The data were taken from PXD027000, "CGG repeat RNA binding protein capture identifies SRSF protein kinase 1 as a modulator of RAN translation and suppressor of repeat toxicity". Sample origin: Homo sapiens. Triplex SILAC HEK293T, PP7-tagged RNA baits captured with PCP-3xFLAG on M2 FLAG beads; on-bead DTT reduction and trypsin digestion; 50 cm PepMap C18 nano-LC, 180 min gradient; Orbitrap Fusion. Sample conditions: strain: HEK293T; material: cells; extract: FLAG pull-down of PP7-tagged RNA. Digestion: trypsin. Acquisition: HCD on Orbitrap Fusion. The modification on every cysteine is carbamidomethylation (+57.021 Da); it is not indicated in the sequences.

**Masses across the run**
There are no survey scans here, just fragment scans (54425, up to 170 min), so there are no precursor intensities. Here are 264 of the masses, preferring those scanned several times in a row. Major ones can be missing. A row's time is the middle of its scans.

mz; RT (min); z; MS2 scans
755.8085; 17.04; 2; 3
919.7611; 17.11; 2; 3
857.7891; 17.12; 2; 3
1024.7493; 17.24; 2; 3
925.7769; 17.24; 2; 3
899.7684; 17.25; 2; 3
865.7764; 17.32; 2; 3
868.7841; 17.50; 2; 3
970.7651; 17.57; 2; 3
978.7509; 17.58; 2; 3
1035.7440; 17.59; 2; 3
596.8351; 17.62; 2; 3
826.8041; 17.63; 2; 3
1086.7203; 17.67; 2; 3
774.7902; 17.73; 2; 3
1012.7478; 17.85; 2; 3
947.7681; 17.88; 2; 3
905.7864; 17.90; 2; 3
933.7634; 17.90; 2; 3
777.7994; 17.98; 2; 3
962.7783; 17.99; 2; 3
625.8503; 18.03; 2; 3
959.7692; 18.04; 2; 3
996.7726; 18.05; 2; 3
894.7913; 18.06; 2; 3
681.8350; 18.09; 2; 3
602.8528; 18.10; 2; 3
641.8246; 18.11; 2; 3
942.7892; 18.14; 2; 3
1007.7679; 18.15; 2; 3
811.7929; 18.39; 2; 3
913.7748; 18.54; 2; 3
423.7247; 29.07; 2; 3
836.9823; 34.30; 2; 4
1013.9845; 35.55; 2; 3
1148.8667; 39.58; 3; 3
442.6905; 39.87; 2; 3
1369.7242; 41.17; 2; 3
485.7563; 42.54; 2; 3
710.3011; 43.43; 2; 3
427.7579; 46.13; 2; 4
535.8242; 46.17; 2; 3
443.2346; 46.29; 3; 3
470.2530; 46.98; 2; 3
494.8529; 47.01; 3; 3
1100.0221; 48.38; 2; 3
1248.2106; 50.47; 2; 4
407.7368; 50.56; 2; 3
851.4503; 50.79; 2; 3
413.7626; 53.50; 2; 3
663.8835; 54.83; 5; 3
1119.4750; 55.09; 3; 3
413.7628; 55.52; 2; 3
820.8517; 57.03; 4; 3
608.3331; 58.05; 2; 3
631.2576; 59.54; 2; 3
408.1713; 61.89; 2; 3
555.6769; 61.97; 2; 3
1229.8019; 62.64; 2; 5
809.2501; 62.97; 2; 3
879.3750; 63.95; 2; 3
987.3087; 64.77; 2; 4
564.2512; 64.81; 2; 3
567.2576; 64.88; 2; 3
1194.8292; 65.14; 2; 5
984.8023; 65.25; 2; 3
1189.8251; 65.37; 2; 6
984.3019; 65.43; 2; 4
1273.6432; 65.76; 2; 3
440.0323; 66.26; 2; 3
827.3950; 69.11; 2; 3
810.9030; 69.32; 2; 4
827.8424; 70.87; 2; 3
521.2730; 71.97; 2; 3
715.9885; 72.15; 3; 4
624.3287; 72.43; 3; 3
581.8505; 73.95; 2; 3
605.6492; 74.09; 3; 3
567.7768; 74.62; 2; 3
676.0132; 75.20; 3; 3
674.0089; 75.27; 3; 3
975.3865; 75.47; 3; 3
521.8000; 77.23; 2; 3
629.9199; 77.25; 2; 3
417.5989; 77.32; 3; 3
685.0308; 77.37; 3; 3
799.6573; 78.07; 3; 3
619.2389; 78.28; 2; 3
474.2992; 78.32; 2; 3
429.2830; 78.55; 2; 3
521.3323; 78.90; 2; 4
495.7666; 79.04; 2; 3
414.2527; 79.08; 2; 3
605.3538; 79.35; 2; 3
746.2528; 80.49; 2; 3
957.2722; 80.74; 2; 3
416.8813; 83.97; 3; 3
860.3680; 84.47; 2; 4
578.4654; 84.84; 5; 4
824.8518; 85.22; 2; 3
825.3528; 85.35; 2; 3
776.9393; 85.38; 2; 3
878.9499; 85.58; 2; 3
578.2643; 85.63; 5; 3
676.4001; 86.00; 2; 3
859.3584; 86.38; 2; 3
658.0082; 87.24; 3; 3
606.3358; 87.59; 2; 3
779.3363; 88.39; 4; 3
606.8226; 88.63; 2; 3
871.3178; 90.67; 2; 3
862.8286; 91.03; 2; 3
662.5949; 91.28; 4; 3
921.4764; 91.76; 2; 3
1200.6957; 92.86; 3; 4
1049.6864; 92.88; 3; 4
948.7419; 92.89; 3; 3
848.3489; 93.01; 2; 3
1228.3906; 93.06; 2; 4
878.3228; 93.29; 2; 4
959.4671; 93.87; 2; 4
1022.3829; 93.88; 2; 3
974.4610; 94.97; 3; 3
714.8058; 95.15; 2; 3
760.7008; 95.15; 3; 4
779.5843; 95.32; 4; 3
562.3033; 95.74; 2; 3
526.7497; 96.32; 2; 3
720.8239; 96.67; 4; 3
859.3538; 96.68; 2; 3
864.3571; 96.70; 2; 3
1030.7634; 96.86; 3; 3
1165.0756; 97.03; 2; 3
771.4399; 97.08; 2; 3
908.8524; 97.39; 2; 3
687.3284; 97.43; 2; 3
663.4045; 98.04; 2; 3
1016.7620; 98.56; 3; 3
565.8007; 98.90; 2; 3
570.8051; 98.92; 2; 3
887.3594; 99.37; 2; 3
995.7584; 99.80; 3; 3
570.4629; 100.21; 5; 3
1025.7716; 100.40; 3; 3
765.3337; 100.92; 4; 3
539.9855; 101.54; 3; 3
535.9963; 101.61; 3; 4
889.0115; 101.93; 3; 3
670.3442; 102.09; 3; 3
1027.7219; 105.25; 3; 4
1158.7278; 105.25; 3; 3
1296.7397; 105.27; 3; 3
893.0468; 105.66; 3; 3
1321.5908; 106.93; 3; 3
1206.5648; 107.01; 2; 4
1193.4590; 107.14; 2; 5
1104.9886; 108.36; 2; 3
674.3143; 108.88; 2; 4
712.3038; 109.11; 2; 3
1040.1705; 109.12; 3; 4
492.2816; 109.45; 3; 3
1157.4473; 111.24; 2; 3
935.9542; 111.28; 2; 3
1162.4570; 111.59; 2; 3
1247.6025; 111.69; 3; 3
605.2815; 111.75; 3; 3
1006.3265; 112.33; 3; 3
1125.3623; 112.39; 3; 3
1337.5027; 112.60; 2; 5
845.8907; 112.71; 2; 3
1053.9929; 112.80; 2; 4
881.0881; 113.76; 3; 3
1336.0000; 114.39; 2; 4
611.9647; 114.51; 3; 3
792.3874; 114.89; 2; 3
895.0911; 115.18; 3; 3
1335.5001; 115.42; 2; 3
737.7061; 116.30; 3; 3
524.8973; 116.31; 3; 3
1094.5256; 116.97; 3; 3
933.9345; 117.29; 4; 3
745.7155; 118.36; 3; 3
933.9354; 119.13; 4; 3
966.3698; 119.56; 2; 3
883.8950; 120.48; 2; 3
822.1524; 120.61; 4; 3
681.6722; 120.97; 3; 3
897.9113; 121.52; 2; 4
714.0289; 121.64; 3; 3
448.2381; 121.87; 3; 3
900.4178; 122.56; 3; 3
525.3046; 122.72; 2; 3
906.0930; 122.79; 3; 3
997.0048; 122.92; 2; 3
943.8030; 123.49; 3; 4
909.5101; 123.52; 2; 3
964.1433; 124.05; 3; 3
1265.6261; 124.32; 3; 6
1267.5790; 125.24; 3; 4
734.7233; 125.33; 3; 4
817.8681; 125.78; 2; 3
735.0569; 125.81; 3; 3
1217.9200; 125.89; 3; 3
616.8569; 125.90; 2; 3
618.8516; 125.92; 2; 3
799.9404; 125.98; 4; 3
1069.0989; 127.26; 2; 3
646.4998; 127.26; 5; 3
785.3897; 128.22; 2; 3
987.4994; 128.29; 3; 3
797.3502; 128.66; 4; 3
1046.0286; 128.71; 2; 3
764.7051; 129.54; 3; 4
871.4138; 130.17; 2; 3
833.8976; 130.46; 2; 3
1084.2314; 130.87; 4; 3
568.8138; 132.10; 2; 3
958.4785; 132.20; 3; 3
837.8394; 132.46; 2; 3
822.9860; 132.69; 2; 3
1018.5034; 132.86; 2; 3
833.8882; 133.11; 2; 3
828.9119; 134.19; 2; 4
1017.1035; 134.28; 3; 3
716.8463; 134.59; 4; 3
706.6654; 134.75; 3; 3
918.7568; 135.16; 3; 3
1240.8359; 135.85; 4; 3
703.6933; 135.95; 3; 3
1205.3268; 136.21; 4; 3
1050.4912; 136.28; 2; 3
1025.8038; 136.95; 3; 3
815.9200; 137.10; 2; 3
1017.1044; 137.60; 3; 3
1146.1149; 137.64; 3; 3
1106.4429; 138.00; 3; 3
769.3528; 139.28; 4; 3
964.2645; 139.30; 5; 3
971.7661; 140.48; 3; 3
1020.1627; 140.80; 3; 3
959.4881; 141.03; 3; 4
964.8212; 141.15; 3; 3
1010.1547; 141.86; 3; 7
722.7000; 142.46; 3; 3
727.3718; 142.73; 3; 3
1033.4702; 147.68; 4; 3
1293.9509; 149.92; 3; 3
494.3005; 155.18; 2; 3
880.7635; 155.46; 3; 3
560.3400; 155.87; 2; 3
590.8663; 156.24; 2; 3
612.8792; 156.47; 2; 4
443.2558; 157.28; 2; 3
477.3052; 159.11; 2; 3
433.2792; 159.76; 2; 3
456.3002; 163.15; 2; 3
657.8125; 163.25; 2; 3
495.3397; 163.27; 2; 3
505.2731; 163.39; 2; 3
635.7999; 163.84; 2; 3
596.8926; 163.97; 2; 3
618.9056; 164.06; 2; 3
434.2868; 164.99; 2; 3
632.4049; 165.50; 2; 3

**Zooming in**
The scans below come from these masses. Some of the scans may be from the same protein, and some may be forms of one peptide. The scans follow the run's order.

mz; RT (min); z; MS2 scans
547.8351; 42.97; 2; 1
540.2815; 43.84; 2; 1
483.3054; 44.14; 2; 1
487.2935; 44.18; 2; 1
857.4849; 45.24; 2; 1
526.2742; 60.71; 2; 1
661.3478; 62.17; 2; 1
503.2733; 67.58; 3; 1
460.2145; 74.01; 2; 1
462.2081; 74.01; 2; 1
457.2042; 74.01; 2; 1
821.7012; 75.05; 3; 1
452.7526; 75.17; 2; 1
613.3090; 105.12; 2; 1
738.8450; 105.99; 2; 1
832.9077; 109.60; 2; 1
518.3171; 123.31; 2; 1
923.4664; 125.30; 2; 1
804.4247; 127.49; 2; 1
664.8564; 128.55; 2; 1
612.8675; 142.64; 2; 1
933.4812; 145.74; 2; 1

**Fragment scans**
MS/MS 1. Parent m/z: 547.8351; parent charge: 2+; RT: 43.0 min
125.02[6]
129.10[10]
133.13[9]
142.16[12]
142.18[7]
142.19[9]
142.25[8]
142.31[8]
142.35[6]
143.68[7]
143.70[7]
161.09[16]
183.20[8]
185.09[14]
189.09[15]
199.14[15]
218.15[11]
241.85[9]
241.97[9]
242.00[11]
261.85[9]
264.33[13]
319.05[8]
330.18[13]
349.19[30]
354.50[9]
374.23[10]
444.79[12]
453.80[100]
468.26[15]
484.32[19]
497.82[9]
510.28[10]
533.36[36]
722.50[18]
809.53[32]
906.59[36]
Peptide call: TSPSGK[Label:2H(4)]PATLK[Label:2H(4)]
Posterior probability: 99%
Source protein: DNA repair nuclease/redox regulator APEX1 (APEX1, P27695)
Interpreted peaks: 133.13: y1-H2O | 161.09: a2 | 185.09: SP internal | 189.09: b2 | 330.18: b7(2+) | 374.23: PSGK[Label:2H(4)] internal | 444.79: y9-H2O(2+) | 453.80: y9(2+) | 533.36: y5 | 722.50: y7 | 809.53: y8 | 906.59: y9

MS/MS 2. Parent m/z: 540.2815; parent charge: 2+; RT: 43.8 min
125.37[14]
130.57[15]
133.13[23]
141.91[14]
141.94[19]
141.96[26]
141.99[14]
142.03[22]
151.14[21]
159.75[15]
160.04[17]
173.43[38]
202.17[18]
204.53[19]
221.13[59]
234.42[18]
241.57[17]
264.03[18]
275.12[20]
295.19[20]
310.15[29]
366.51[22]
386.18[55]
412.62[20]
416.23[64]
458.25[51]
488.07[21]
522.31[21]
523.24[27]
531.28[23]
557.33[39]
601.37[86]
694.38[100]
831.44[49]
Peptide call: TFHHVYSGK[Label:2H(4)]
Posterior probability: 99%
Source protein: Nucleolar RNA helicase 2 (DDX21, Q9NR30)
Interpreted peaks: 133.13: y1-H2O | 151.14: y1 | 221.13: a2 | 295.19: y3 | 386.18: b3 | 416.23: y7(2+) | 458.25: y4 | 523.24: b4 | 531.28: precursor-H2O(2+) | 557.33: y5 | 694.38: y6 | 831.44: y7

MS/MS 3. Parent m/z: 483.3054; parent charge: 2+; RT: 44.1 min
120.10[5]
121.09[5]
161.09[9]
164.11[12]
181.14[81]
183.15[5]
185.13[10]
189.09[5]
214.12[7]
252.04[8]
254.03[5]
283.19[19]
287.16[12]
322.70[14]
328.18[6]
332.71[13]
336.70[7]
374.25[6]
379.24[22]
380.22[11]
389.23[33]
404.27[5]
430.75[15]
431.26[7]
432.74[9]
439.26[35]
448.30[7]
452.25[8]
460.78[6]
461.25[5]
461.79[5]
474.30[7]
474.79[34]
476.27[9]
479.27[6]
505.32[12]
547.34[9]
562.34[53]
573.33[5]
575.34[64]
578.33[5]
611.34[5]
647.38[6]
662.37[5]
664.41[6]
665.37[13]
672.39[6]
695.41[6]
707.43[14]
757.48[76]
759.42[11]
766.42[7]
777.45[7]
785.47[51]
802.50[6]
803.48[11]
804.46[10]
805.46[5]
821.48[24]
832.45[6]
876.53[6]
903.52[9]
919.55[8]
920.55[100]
Peptide call: R[Label:13C(6)]QGGLGPIR[Label:13C(6)]
Posterior probability: 98%
Source protein: Peroxiredoxin-4 (PRDX4, Q13162)
Interpreted peaks: 164.11: y1-NH3 | 181.14: y1 | 328.18: b7-NH3(2+) | 336.70: b7(2+) | 374.25: y3-NH3 | 448.30: y4 | 474.30: precursor-H2O(2+) | 474.79: precursor-NH3(2+) | 547.34: a6 | 575.34: b6 | 672.39: b7 | 757.48: a8 | 785.47: b8 | 803.48: y8

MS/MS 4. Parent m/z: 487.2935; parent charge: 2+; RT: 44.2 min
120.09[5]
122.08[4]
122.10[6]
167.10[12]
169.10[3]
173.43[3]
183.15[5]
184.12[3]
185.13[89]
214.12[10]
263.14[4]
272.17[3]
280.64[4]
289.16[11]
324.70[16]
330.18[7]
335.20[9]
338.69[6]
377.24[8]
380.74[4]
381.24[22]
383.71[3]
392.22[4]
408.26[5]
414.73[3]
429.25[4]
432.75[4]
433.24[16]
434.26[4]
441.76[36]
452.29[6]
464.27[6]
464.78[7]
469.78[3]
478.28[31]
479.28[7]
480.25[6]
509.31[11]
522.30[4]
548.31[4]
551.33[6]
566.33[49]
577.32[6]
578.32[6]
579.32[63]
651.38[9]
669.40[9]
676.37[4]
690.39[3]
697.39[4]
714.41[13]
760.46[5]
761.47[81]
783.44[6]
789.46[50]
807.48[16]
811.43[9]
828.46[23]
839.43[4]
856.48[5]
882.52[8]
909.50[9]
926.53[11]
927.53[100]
Peptide call: R[Label:13C(6)15N(4)]QGGLGPIR[Label:13C(6)15N(4)]
Posterior probability: 95%
Source protein: Peroxiredoxin-4 (PRDX4, Q13162)
Interpreted peaks: 185.13: y1 | 330.18: b7-NH3(2+) | 338.69: b7(2+) | 452.29: y4 | 478.28: precursor-H2O(2+) | 522.30: b5 | 551.33: a6 | 579.32: b6 | 676.37: b7 | 761.47: a8 | 789.46: b8 | 807.48: y8

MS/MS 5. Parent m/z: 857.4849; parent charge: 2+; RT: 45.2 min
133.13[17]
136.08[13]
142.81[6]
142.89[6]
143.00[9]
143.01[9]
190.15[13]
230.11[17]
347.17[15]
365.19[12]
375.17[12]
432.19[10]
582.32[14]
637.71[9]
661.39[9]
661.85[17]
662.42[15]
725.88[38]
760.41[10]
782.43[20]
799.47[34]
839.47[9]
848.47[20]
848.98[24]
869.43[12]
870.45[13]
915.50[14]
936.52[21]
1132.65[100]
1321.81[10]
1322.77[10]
Peptide call: GATYGK[Label:2H(4)]PVHHGVNQLK[Label:2H(4)]
Posterior probability: 99%
Source protein: Large ribosomal subunit protein eL15 (RPL15, P61313)
Interpreted peaks: 133.13: y1-H2O | 136.08: Y immonium | 190.15: GK[Label:2H(4)] internal | 230.11: b3 | 375.17: b4-H2O | 432.19: b5-H2O | 582.32: b6 | 661.39: y12(2+) | 661.85: b13(2+) | 662.42: y6 | 725.88: b14(2+) | 782.43: b15(2+) | 799.47: y7 | 848.47: precursor-H2O(2+) | 848.98: precursor-NH3(2+) | 915.50: b9 | 936.52: y8 | 1132.65: y10 | 1321.81: y12

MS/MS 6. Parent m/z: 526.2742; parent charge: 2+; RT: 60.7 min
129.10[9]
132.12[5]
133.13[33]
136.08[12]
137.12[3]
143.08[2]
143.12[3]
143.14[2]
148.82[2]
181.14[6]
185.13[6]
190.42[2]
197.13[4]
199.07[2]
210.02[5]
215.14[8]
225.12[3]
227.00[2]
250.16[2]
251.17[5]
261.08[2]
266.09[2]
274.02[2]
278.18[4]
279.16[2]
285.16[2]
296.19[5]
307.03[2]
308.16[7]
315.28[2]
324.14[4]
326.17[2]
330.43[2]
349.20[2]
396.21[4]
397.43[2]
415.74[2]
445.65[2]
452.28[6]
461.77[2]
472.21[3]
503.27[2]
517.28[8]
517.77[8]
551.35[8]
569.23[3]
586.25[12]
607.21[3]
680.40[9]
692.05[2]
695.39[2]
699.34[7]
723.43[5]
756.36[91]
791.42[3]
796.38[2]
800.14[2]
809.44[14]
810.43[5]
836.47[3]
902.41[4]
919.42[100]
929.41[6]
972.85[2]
Peptide call: K[Label:2H(4)]YGLNMCR[Label:13C(6)]
Posterior probability: 99%
Source protein: Small ribosomal subunit protein uS14 (RPS29, P62273)
Interpreted peaks: 136.08: Y immonium | 181.14: y1 | 278.18: b2-H2O | 279.16: b2-NH3 | 296.19: b2 | 324.14: y2-NH3 | 472.21: y3 | 517.77: precursor-NH3(2+) | 569.23: y4-NH3 | 586.25: y4 | 699.34: y5 | 756.36: y6 | 919.42: y7

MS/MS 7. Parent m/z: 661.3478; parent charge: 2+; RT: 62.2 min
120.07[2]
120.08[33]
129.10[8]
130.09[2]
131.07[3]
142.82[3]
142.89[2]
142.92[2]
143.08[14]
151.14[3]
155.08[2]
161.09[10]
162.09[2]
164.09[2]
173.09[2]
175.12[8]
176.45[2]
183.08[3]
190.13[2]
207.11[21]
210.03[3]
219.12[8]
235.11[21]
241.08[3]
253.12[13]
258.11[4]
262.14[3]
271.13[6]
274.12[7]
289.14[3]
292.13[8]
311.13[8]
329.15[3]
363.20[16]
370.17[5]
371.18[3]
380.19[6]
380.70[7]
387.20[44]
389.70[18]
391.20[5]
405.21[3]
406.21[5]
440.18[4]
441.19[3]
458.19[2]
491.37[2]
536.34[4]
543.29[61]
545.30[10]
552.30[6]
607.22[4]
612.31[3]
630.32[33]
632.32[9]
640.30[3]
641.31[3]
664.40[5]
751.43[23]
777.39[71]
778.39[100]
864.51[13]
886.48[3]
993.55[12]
Peptide call: EAQELSQNSAIK[Label:2H(4)]
Posterior probability: 90%
Source protein: Nucleolar RNA helicase 2 (DDX21, Q9NR30)
Interpreted peaks: 151.14: y1 | 173.09: a2 | 183.08: b2-H2O | 311.13: b3-H2O | 329.15: b3 | 440.18: b4-H2O | 458.19: b4 | 536.34: y5 | 552.30: y10-H2O(2+) | 664.40: y6 | 751.43: y7 | 864.51: y8 | 993.55: y9

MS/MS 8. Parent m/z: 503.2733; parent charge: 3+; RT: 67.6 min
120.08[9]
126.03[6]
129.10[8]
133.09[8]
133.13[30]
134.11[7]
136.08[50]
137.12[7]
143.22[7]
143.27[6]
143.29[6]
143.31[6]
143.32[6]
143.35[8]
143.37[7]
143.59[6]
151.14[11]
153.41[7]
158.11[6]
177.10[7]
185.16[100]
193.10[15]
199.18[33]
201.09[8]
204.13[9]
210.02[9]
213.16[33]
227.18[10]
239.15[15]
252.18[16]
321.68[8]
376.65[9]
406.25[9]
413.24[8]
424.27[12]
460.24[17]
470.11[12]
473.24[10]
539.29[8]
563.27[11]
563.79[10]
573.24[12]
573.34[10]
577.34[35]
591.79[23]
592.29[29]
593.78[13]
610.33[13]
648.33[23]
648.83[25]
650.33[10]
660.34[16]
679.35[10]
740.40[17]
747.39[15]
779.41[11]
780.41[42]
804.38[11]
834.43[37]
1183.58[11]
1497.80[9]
Peptide call: IVIGYQSHADTATK[Label:2H(4)]
Posterior probability: 99%
Source protein: Eukaryotic translation initiation factor 4E (EIF4E, P06730)
Interpreted peaks: 133.13: y1-H2O | 134.11: y1-NH3 | 136.08: Y immonium | 151.14: y1 | 185.16: a2 | 213.16: b2 | 252.18: y2 | 406.25: y4-H2O | 424.27: y4 | 539.29: y5 | 563.27: y10(2+) | 591.79: y11(2+) | 592.29: y11(2+) 13C | 610.33: y6 | 648.33: y12(2+) | 648.83: y12(2+) 13C | 679.35: b13(2+) | 747.39: y7 | 834.43: y8

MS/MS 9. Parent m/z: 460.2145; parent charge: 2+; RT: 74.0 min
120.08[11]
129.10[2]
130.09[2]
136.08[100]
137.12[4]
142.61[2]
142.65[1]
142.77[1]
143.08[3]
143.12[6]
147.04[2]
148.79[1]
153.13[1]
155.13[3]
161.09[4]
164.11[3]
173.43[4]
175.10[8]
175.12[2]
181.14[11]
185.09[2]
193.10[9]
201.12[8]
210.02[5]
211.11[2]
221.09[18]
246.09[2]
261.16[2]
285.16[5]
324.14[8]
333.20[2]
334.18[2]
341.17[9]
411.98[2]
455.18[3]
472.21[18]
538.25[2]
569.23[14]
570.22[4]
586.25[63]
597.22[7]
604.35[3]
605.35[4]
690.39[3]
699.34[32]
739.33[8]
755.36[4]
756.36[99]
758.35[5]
Relative to scan 6, this peptide measures about 132.12 Da lighter. The peaks in common include scan 6's y1, y3, y4, y5 and y6.
Peptide call: YGLNMCR[Label:13C(6)]
Posterior probability: 99%
Source protein: Small ribosomal subunit protein uS14 (RPS29, P62273)
Interpreted peaks: 136.08: Y immonium | 164.11: y1-NH3 | 181.14: y1 | 193.10: a2 | 221.09: b2 | 246.09: NM internal | 285.16: GLN internal | 324.14: y2-NH3 | 334.18: b3 | 341.17: y2 | 455.18: y3-NH3 | 472.21: y3 | 569.23: y4-NH3 | 586.25: y4 | 699.34: y5 | 739.33: y6-NH3 | 756.36: y6

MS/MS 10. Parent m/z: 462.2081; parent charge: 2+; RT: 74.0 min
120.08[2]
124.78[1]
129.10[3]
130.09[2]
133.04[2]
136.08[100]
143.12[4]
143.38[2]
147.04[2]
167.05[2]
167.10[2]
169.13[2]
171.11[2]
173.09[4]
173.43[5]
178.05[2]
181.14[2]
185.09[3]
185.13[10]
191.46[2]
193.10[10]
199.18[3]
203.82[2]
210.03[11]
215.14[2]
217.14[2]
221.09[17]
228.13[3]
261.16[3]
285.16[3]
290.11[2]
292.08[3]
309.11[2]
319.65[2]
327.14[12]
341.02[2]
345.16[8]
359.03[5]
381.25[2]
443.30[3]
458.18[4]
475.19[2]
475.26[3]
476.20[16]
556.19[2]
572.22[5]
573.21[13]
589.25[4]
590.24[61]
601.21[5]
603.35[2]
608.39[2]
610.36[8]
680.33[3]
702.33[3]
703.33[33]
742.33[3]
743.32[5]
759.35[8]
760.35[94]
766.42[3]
Relative to scan 9, this peptide measures about 3.99 Da heavier. Recurring here: scan 9's b2. Shifted by that mass: scan 9's y1 to 185.13, y2 to 345.16, y3 to 476.20, y4 to 590.24, y5 to 703.33.
Peptide call: YGLNMCR[Label:13C(6)15N(4)]
Posterior probability: 99%
Source protein: Small ribosomal subunit protein uS14 (RPS29, P62273)
Interpreted peaks: 133.04: C(cam) immonium | 136.08: Y immonium | 143.12: GL-CO internal | 171.11: GL internal | 185.13: y1 | 193.10: a2 | 221.09: b2 | 228.13: LN internal | 285.16: GLN internal | 292.08: MC internal | 345.16: y2 | 476.20: y3 | 573.21: y4-NH3 | 590.24: y4 | 703.33: y5 | 743.32: y6-NH3 | 760.35: y6

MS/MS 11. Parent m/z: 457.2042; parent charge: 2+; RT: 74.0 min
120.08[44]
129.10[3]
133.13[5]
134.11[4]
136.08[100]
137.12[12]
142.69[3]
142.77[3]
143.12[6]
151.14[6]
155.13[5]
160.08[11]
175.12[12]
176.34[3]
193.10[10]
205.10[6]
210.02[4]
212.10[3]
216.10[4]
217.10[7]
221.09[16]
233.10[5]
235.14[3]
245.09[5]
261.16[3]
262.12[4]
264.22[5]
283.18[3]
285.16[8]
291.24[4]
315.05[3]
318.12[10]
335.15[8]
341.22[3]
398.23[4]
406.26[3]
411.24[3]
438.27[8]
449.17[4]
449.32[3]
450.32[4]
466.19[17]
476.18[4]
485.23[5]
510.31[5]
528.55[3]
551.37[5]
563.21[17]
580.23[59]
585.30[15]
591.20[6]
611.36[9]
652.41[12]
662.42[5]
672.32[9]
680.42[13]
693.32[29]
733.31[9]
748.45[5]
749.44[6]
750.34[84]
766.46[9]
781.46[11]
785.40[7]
Against scan 9, the neutral mass is about 6.02 Da lighter. The peaks in common include that scan's b2. Moved by the same mass: that scan's y1 to 175.12, y2 to 335.15, y3 to 466.19, y4 to 580.23, y5 to 693.32.
Peptide call: YGLNMCR
Posterior probability: 99%
Source protein: Small ribosomal subunit protein uS14 (RPS29, P62273)
Interpreted peaks: 136.08: Y immonium | 175.12: y1 | 193.10: a2 | 221.09: b2 | 285.16: GLN internal | 318.12: y2-NH3 | 335.15: y2 | 449.17: y3-NH3 | 466.19: y3 | 563.21: y4-NH3 | 580.23: y4 | 693.32: y5 | 733.31: y6-NH3 | 750.34: y6

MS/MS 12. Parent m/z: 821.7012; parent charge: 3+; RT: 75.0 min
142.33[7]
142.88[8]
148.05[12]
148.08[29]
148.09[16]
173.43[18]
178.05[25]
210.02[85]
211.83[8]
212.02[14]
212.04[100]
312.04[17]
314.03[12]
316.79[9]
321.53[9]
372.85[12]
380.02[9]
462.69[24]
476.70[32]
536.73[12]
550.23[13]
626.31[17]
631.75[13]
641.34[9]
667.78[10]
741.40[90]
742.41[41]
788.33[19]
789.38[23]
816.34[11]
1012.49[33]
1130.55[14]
Peptide call: TR[Label:13C(6)15N(4)]EEECHFYAGGQVYPGEASR[Label:13C(6)15N(4)]
Posterior probability: 90%
Source protein: Peroxiredoxin-4 (PRDX4, Q13162)
Interpreted peaks: 476.70: b7(2+) | 550.23: b8(2+) | 626.31: y6 | 788.33: b13(2+) | 789.38: y7 | 1130.55: y11

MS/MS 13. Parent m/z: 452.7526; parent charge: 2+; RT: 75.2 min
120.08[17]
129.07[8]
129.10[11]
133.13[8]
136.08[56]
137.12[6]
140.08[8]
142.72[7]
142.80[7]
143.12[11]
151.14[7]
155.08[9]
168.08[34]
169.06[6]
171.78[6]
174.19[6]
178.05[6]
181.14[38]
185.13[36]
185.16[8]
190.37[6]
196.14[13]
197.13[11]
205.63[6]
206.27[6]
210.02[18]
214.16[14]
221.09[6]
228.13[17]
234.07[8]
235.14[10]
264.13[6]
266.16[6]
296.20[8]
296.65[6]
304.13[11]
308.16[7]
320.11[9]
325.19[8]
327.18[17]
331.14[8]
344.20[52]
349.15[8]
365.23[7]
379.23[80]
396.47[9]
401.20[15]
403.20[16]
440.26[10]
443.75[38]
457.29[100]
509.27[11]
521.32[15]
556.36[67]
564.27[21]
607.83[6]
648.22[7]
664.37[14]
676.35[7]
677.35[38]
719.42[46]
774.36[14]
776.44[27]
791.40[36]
Peptide call: QGYVIYR[Label:13C(6)]
Posterior probability: 99%
Source protein: Large ribosomal subunit protein eL15 (RPL15, P61313)
Interpreted peaks: 136.08: Y immonium | 168.08: b2-H2O | 169.06: b2-NH3 | 181.14: y1 | 221.09: GY internal | 327.18: y2-NH3 | 331.14: b3-H2O | 344.20: y2 | 349.15: b3 | 440.26: y3-NH3 | 443.75: precursor-H2O(2+) | 457.29: y3 | 556.36: y4 | 719.42: y5 | 776.44: y6

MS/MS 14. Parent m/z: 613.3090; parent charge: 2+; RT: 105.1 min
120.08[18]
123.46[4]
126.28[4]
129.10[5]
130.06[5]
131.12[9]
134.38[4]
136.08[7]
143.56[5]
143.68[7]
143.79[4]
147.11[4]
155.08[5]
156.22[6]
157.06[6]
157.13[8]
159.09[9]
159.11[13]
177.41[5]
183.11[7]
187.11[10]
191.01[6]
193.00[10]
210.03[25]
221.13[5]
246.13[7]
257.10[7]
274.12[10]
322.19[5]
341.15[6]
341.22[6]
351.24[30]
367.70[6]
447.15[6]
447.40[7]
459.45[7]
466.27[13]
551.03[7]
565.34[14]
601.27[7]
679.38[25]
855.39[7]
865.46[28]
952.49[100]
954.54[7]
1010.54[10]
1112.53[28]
Peptide call: ICSWNVDGLR[Label:13C(6)]
Posterior probability: 99%
Source protein: DNA repair nuclease/redox regulator APEX1 (APEX1, P27695)
Interpreted peaks: 159.09: W immonium | 246.13: a2 | 274.12: b2 | 351.24: y3 | 466.27: y4 | 565.34: y5 | 679.38: y6 | 865.46: y7 | 952.49: y8 | 1112.53: y9

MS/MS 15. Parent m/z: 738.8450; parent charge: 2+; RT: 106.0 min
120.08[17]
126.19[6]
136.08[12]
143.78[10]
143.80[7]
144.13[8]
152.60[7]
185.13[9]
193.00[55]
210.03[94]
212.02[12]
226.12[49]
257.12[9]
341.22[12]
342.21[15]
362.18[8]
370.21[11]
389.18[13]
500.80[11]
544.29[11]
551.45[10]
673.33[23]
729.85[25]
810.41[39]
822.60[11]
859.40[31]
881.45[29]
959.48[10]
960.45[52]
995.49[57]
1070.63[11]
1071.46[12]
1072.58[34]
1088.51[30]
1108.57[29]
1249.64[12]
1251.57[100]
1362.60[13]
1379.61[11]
Peptide call: PQYQTWEEFSR[Label:13C(6)]
Posterior probability: 99%
Source protein: Signal recognition particle 9 kDa protein (SRP9, P49458)
Interpreted peaks: 120.08: F immonium | 136.08: Y immonium | 226.12: b2 | 389.18: b3 | 544.29: y4 | 673.33: y5 | 729.85: precursor-H2O(2+) | 859.40: y6 | 960.45: y7 | 1088.51: y8 | 1251.57: y9 | 1362.60: y10-NH3

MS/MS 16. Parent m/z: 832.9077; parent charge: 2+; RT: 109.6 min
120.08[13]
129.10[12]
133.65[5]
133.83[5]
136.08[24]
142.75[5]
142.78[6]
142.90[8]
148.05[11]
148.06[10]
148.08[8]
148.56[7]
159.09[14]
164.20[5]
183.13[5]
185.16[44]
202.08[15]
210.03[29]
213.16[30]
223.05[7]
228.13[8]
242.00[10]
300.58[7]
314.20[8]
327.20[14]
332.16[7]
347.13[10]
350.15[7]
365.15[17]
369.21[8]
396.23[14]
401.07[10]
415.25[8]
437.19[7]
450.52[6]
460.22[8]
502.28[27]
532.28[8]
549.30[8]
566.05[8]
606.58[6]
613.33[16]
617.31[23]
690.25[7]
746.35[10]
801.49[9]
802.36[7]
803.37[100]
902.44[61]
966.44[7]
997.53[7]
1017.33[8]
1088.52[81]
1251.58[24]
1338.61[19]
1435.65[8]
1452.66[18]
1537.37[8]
Peptide call: VLNSYWVGEDSTYK[Label:2H(4)]
Posterior probability: 99%
Source protein: Large ribosomal subunit protein eL15 (RPL15, P61313)
Interpreted peaks: 136.08: Y immonium | 159.09: W immonium | 185.16: a2 | 202.08: NS internal | 213.16: b2 | 228.13: LN internal | 314.20: y2 | 327.20: b3 | 347.13: NSY-H2O internal | 350.15: YW internal | 365.15: NSY internal | 396.23: b4-H2O | 415.25: y3 | 437.19: SYW internal | 502.28: y4 | 617.31: y5 | 746.35: y6 | 803.37: y7 | 902.44: y8 | 1088.52: y9 | 1251.58: y10 | 1338.61: y11 | 1452.66: y12

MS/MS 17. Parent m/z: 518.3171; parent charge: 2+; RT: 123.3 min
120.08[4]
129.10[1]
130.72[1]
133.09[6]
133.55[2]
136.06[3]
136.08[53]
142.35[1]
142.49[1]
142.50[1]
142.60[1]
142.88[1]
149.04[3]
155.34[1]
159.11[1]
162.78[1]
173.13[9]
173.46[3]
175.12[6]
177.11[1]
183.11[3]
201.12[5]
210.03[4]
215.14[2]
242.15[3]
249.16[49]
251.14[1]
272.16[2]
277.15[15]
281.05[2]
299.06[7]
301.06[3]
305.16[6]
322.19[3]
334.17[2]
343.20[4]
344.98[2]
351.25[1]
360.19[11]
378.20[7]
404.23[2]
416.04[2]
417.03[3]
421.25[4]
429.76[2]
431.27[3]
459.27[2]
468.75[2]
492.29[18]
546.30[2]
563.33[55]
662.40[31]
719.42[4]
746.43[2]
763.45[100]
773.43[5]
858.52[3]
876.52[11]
Peptide call: not identified

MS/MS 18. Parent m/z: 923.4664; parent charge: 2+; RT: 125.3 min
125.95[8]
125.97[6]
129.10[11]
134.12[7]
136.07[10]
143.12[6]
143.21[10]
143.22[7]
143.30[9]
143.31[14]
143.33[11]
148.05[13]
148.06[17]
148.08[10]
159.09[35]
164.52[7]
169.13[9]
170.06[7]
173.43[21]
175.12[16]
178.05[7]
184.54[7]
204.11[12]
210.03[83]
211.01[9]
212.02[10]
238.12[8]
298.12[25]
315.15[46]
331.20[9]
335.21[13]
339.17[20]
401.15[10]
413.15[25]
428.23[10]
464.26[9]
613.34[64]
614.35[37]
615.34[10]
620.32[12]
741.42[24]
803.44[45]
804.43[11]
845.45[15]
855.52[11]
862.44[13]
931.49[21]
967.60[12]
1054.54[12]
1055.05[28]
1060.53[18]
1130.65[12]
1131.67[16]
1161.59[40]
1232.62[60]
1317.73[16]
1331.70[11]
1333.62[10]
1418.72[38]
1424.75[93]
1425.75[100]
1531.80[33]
Peptide call: WQLSVATEQPELEGPR[Label:13C(6)]
Posterior probability: 90%
Source protein: Nucleolar RNA helicase 2 (DDX21, Q9NR30)
Interpreted peaks: 159.09: W immonium | 298.12: b2-NH3 | 315.15: b2 | 335.21: y3 | 428.23: b3 | 464.26: y4 | 803.44: y7 | 931.49: y8 | 1060.53: y9 | 1161.59: y10 | 1232.62: y11 | 1331.70: y12 | 1418.72: y13 | 1531.80: y14

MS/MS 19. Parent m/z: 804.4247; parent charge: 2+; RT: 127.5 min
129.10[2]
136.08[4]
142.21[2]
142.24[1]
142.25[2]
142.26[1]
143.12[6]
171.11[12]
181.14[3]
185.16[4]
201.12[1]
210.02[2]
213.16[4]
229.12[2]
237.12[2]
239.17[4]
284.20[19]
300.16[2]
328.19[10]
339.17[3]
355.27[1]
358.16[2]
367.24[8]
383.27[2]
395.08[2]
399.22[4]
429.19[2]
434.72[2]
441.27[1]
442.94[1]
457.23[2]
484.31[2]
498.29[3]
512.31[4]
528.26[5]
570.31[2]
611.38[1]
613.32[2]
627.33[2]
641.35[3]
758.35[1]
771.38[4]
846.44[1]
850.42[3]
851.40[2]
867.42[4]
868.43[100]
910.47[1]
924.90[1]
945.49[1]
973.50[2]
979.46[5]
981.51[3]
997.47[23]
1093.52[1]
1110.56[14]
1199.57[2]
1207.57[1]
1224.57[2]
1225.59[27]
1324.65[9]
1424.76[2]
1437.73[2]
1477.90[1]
Peptide call: AVLVDLEPGTMDSVR[Label:13C(6)]
Posterior probability: 99%
Source protein: Tubulin beta-4B chain (TUBB4B, P68371) (or a close relative)
Interpreted peaks: 143.12: a2 | 171.11: b2 | 181.14: y1 | 185.16: VL-CO internal | 201.12: DL-CO internal | 213.16: VL internal | 229.12: DL internal | 284.20: b3 | 328.19: LVD internal | 355.27: a4 | 358.16: DLE internal | 367.24: y3 | 383.27: b4 | 434.72: y8(2+) | 441.27: LVDL internal | 457.23: VDLE internal | 498.29: b5 | 611.38: b6 | 771.38: y7 | 850.42: y8-H2O | 851.40: y8-NH3 | 868.43: y8 | 979.46: y9-H2O | 997.47: y9 | 1093.52: y10-NH3 | 1110.56: y10 | 1207.57: y11-H2O | 1225.59: y11 | 1324.65: y12 | 1437.73: y13

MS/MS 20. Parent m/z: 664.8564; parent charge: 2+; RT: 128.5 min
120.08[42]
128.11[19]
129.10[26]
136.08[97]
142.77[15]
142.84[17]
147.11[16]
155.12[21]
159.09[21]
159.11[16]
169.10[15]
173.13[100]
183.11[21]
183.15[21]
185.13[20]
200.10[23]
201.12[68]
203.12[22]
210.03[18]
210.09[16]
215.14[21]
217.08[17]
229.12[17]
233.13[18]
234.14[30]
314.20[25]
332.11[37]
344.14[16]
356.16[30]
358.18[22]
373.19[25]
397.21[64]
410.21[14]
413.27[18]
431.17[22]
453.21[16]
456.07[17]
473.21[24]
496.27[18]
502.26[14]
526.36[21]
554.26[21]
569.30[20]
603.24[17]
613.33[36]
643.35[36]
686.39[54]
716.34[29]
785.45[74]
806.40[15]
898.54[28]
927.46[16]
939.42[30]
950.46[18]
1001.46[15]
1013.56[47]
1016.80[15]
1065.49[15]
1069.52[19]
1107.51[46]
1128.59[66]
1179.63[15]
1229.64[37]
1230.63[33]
Peptide call: VTDDLVCLVYK[Label:2H(4)]
Posterior probability: 99%
Source protein: Signal recognition particle 9 kDa protein (SRP9, P49458)
Interpreted peaks: 136.08: Y immonium | 173.13: a2 | 183.11: b2-H2O | 201.12: b2 | 314.20: y2 | 332.11: TDD internal | 344.14: DDL internal | 373.19: LVC internal | 413.27: y3 | 431.17: b4 | 526.36: y4 | 686.39: y5 | 785.45: y6 | 898.54: y7 | 1013.56: y8 | 1128.59: y9 | 1229.64: y10

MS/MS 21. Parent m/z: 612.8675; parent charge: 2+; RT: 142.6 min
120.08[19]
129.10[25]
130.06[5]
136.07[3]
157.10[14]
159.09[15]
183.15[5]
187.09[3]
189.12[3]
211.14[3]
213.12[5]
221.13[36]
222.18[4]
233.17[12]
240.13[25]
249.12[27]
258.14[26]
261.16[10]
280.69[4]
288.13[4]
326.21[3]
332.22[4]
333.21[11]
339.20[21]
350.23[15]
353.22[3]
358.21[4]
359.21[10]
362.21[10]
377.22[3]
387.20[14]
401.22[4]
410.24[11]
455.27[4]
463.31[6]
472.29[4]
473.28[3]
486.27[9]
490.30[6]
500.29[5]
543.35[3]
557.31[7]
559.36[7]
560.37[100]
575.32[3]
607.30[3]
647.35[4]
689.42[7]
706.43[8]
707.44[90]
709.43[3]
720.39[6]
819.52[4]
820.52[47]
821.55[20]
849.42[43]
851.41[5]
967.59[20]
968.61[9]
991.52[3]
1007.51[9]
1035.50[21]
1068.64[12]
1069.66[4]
Peptide call: GVTFLFPIQAK[Label:2H(4)]
Posterior probability: 99%
Source protein: Nucleolar RNA helicase 2 (DDX21, Q9NR30)
Interpreted peaks: 120.08: F immonium | 129.10: a2 | 157.10: b2 | 183.15: PI-CO internal | 211.14: PI internal | 221.13: TF-CO internal | 222.18: y2 | 233.17: FL-CO internal | 240.13: b3-H2O | 249.12: TF internal | 258.14: b3 | 261.16: FL internal | 280.69: y5(2+) | 332.22: y3-H2O | 333.21: y3-NH3 | 339.20: PIQ internal | 350.23: y3 | 358.21: LFP internal | 362.21: TFL internal | 387.20: b4-H2O | 410.24: PIQA internal | 463.31: y4 | 486.27: FPIQ internal | 500.29: b5-H2O | 560.37: y5 | 647.35: b6-H2O | 707.44: y6 | 820.52: y7 | 967.59: y8 | 1068.64: y9

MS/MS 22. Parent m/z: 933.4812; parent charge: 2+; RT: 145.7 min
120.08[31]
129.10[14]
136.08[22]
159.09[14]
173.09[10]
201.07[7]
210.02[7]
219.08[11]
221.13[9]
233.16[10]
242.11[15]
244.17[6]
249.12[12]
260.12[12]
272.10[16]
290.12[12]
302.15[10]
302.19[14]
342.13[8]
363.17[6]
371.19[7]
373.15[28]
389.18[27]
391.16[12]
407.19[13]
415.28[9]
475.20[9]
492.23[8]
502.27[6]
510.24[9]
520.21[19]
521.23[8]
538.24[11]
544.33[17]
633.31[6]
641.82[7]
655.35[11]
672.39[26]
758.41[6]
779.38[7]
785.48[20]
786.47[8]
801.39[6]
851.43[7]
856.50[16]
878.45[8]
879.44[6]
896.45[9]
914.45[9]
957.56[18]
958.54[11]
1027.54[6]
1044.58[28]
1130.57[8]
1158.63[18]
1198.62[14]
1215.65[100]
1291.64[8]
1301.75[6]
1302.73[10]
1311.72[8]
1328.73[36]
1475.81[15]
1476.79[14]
Peptide call: MSATFIGNSTAIQELFK[Label:13C(6)15N(2)]
Posterior probability: 99%
Source protein: Tubulin beta-4B chain (TUBB4B, P68371) (or a close relative)
Interpreted peaks: 120.08: F immonium | 173.09: AT internal | 201.07: b2-H2O | 219.08: b2 | 221.13: TF-CO internal | 242.11: SAT-H2O internal | 249.12: TF internal | 260.12: SAT internal | 272.10: b3-H2O | 290.12: b3 | 302.19: y2 | 373.15: b4-H2O | 391.16: b4 | 407.19: SATF internal | 415.28: y3 | 510.24: a5 | 520.21: b5-H2O | 538.24: b5 | 633.31: b6-H2O | 655.35: y5-NH3 | 672.39: y5 | 785.48: y6 | 856.50: y7 | 957.56: y8 | 1027.54: y9-NH3 | 1044.58: y9 | 1158.63: y10 | 1198.62: y11-NH3 | 1215.65: y11 | 1311.72: y12-NH3 | 1328.73: y12 | 1475.81: y13

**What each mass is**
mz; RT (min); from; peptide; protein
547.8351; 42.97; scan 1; TSPSGK[Label:2H(4)]PATLK[Label:2H(4)]; APEX1
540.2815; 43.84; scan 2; TFHHVYSGK[Label:2H(4)]; DDX21
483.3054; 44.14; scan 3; R[Label:13C(6)]QGGLGPIR[Label:13C(6)]; PRDX4
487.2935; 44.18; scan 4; R[Label:13C(6)15N(4)]QGGLGPIR[Label:13C(6)15N(4)]; PRDX4
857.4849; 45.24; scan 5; GATYGK[Label:2H(4)]PVHHGVNQLK[Label:2H(4)]; RPL15
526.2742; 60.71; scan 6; K[Label:2H(4)]YGLNMCR[Label:13C(6)]; RPS29
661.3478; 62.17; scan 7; EAQELSQNSAIK[Label:2H(4)]; DDX21
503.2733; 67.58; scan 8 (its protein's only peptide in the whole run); IVIGYQSHADTATK[Label:2H(4)]; EIF4E (rests on one peptide)
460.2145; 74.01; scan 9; YGLNMCR[Label:13C(6)]; RPS29
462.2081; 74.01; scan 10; YGLNMCR[Label:13C(6)15N(4)]; RPS29
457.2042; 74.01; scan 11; YGLNMCR; RPS29
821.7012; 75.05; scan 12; TR[Label:13C(6)15N(4)]EEECHFYAGGQVYPGEASR[Label:13C(6)15N(4)]; PRDX4
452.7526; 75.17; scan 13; QGYVIYR[Label:13C(6)]; RPL15
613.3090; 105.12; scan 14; ICSWNVDGLR[Label:13C(6)]; APEX1
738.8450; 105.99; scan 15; PQYQTWEEFSR[Label:13C(6)]; SRP9
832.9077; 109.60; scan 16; VLNSYWVGEDSTYK[Label:2H(4)]; RPL15
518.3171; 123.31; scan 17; unassigned; -
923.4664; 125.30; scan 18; WQLSVATEQPELEGPR[Label:13C(6)]; DDX21
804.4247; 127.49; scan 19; AVLVDLEPGTMDSVR[Label:13C(6)]; TUBB4B (or a close relative)
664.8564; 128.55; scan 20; VTDDLVCLVYK[Label:2H(4)]; SRP9
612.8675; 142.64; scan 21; GVTFLFPIQAK[Label:2H(4)]; DDX21
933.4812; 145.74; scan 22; MSATFIGNSTAIQELFK[Label:13C(6)15N(2)]; TUBB4B (or a close relative)

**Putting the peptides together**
- Scans 1 and 14: 2 peptides of DNA repair nuclease/redox regulator APEX1 (APEX1, P27695). These scans cover residues 53-73 of its 318 residues.
- Scans 2, 7, 18 and 21: 4 peptides of Nucleolar RNA helicase 2 (DDX21, Q9NR30). These scans cover residues 205-224, 450-461 and 703-718 of its 783 residues.
- Scans 3, 4 and 12: 2 peptides of Peroxiredoxin-4 (PRDX4, Q13162). These scans cover residues 46-66 and 165-173 of its 271 residues.
- Scans 5, 13 and 16: 3 peptides of Large ribosomal subunit protein eL15 (RPL15, P61313). These scans cover residues 57-63, 78-93 and 115-128 of its 204 residues.
- Scans 6, 9, 10 and 11: 2 peptides of Small ribosomal subunit protein uS14 (RPS29, P62273). These scans cover residues 33-40 of its 56 residues.
- Scans 15 and 20: 2 peptides of Signal recognition particle 9 kDa protein (SRP9, P49458). These scans cover residues 2-12 and 42-52 of its 86 residues.
- Scans 19 and 22: 2 peptides of Tubulin beta-4B chain (TUBB4B, P68371). These scans cover residues 63-77 and 363-379 of its 445 residues. Each could also come from a close relative.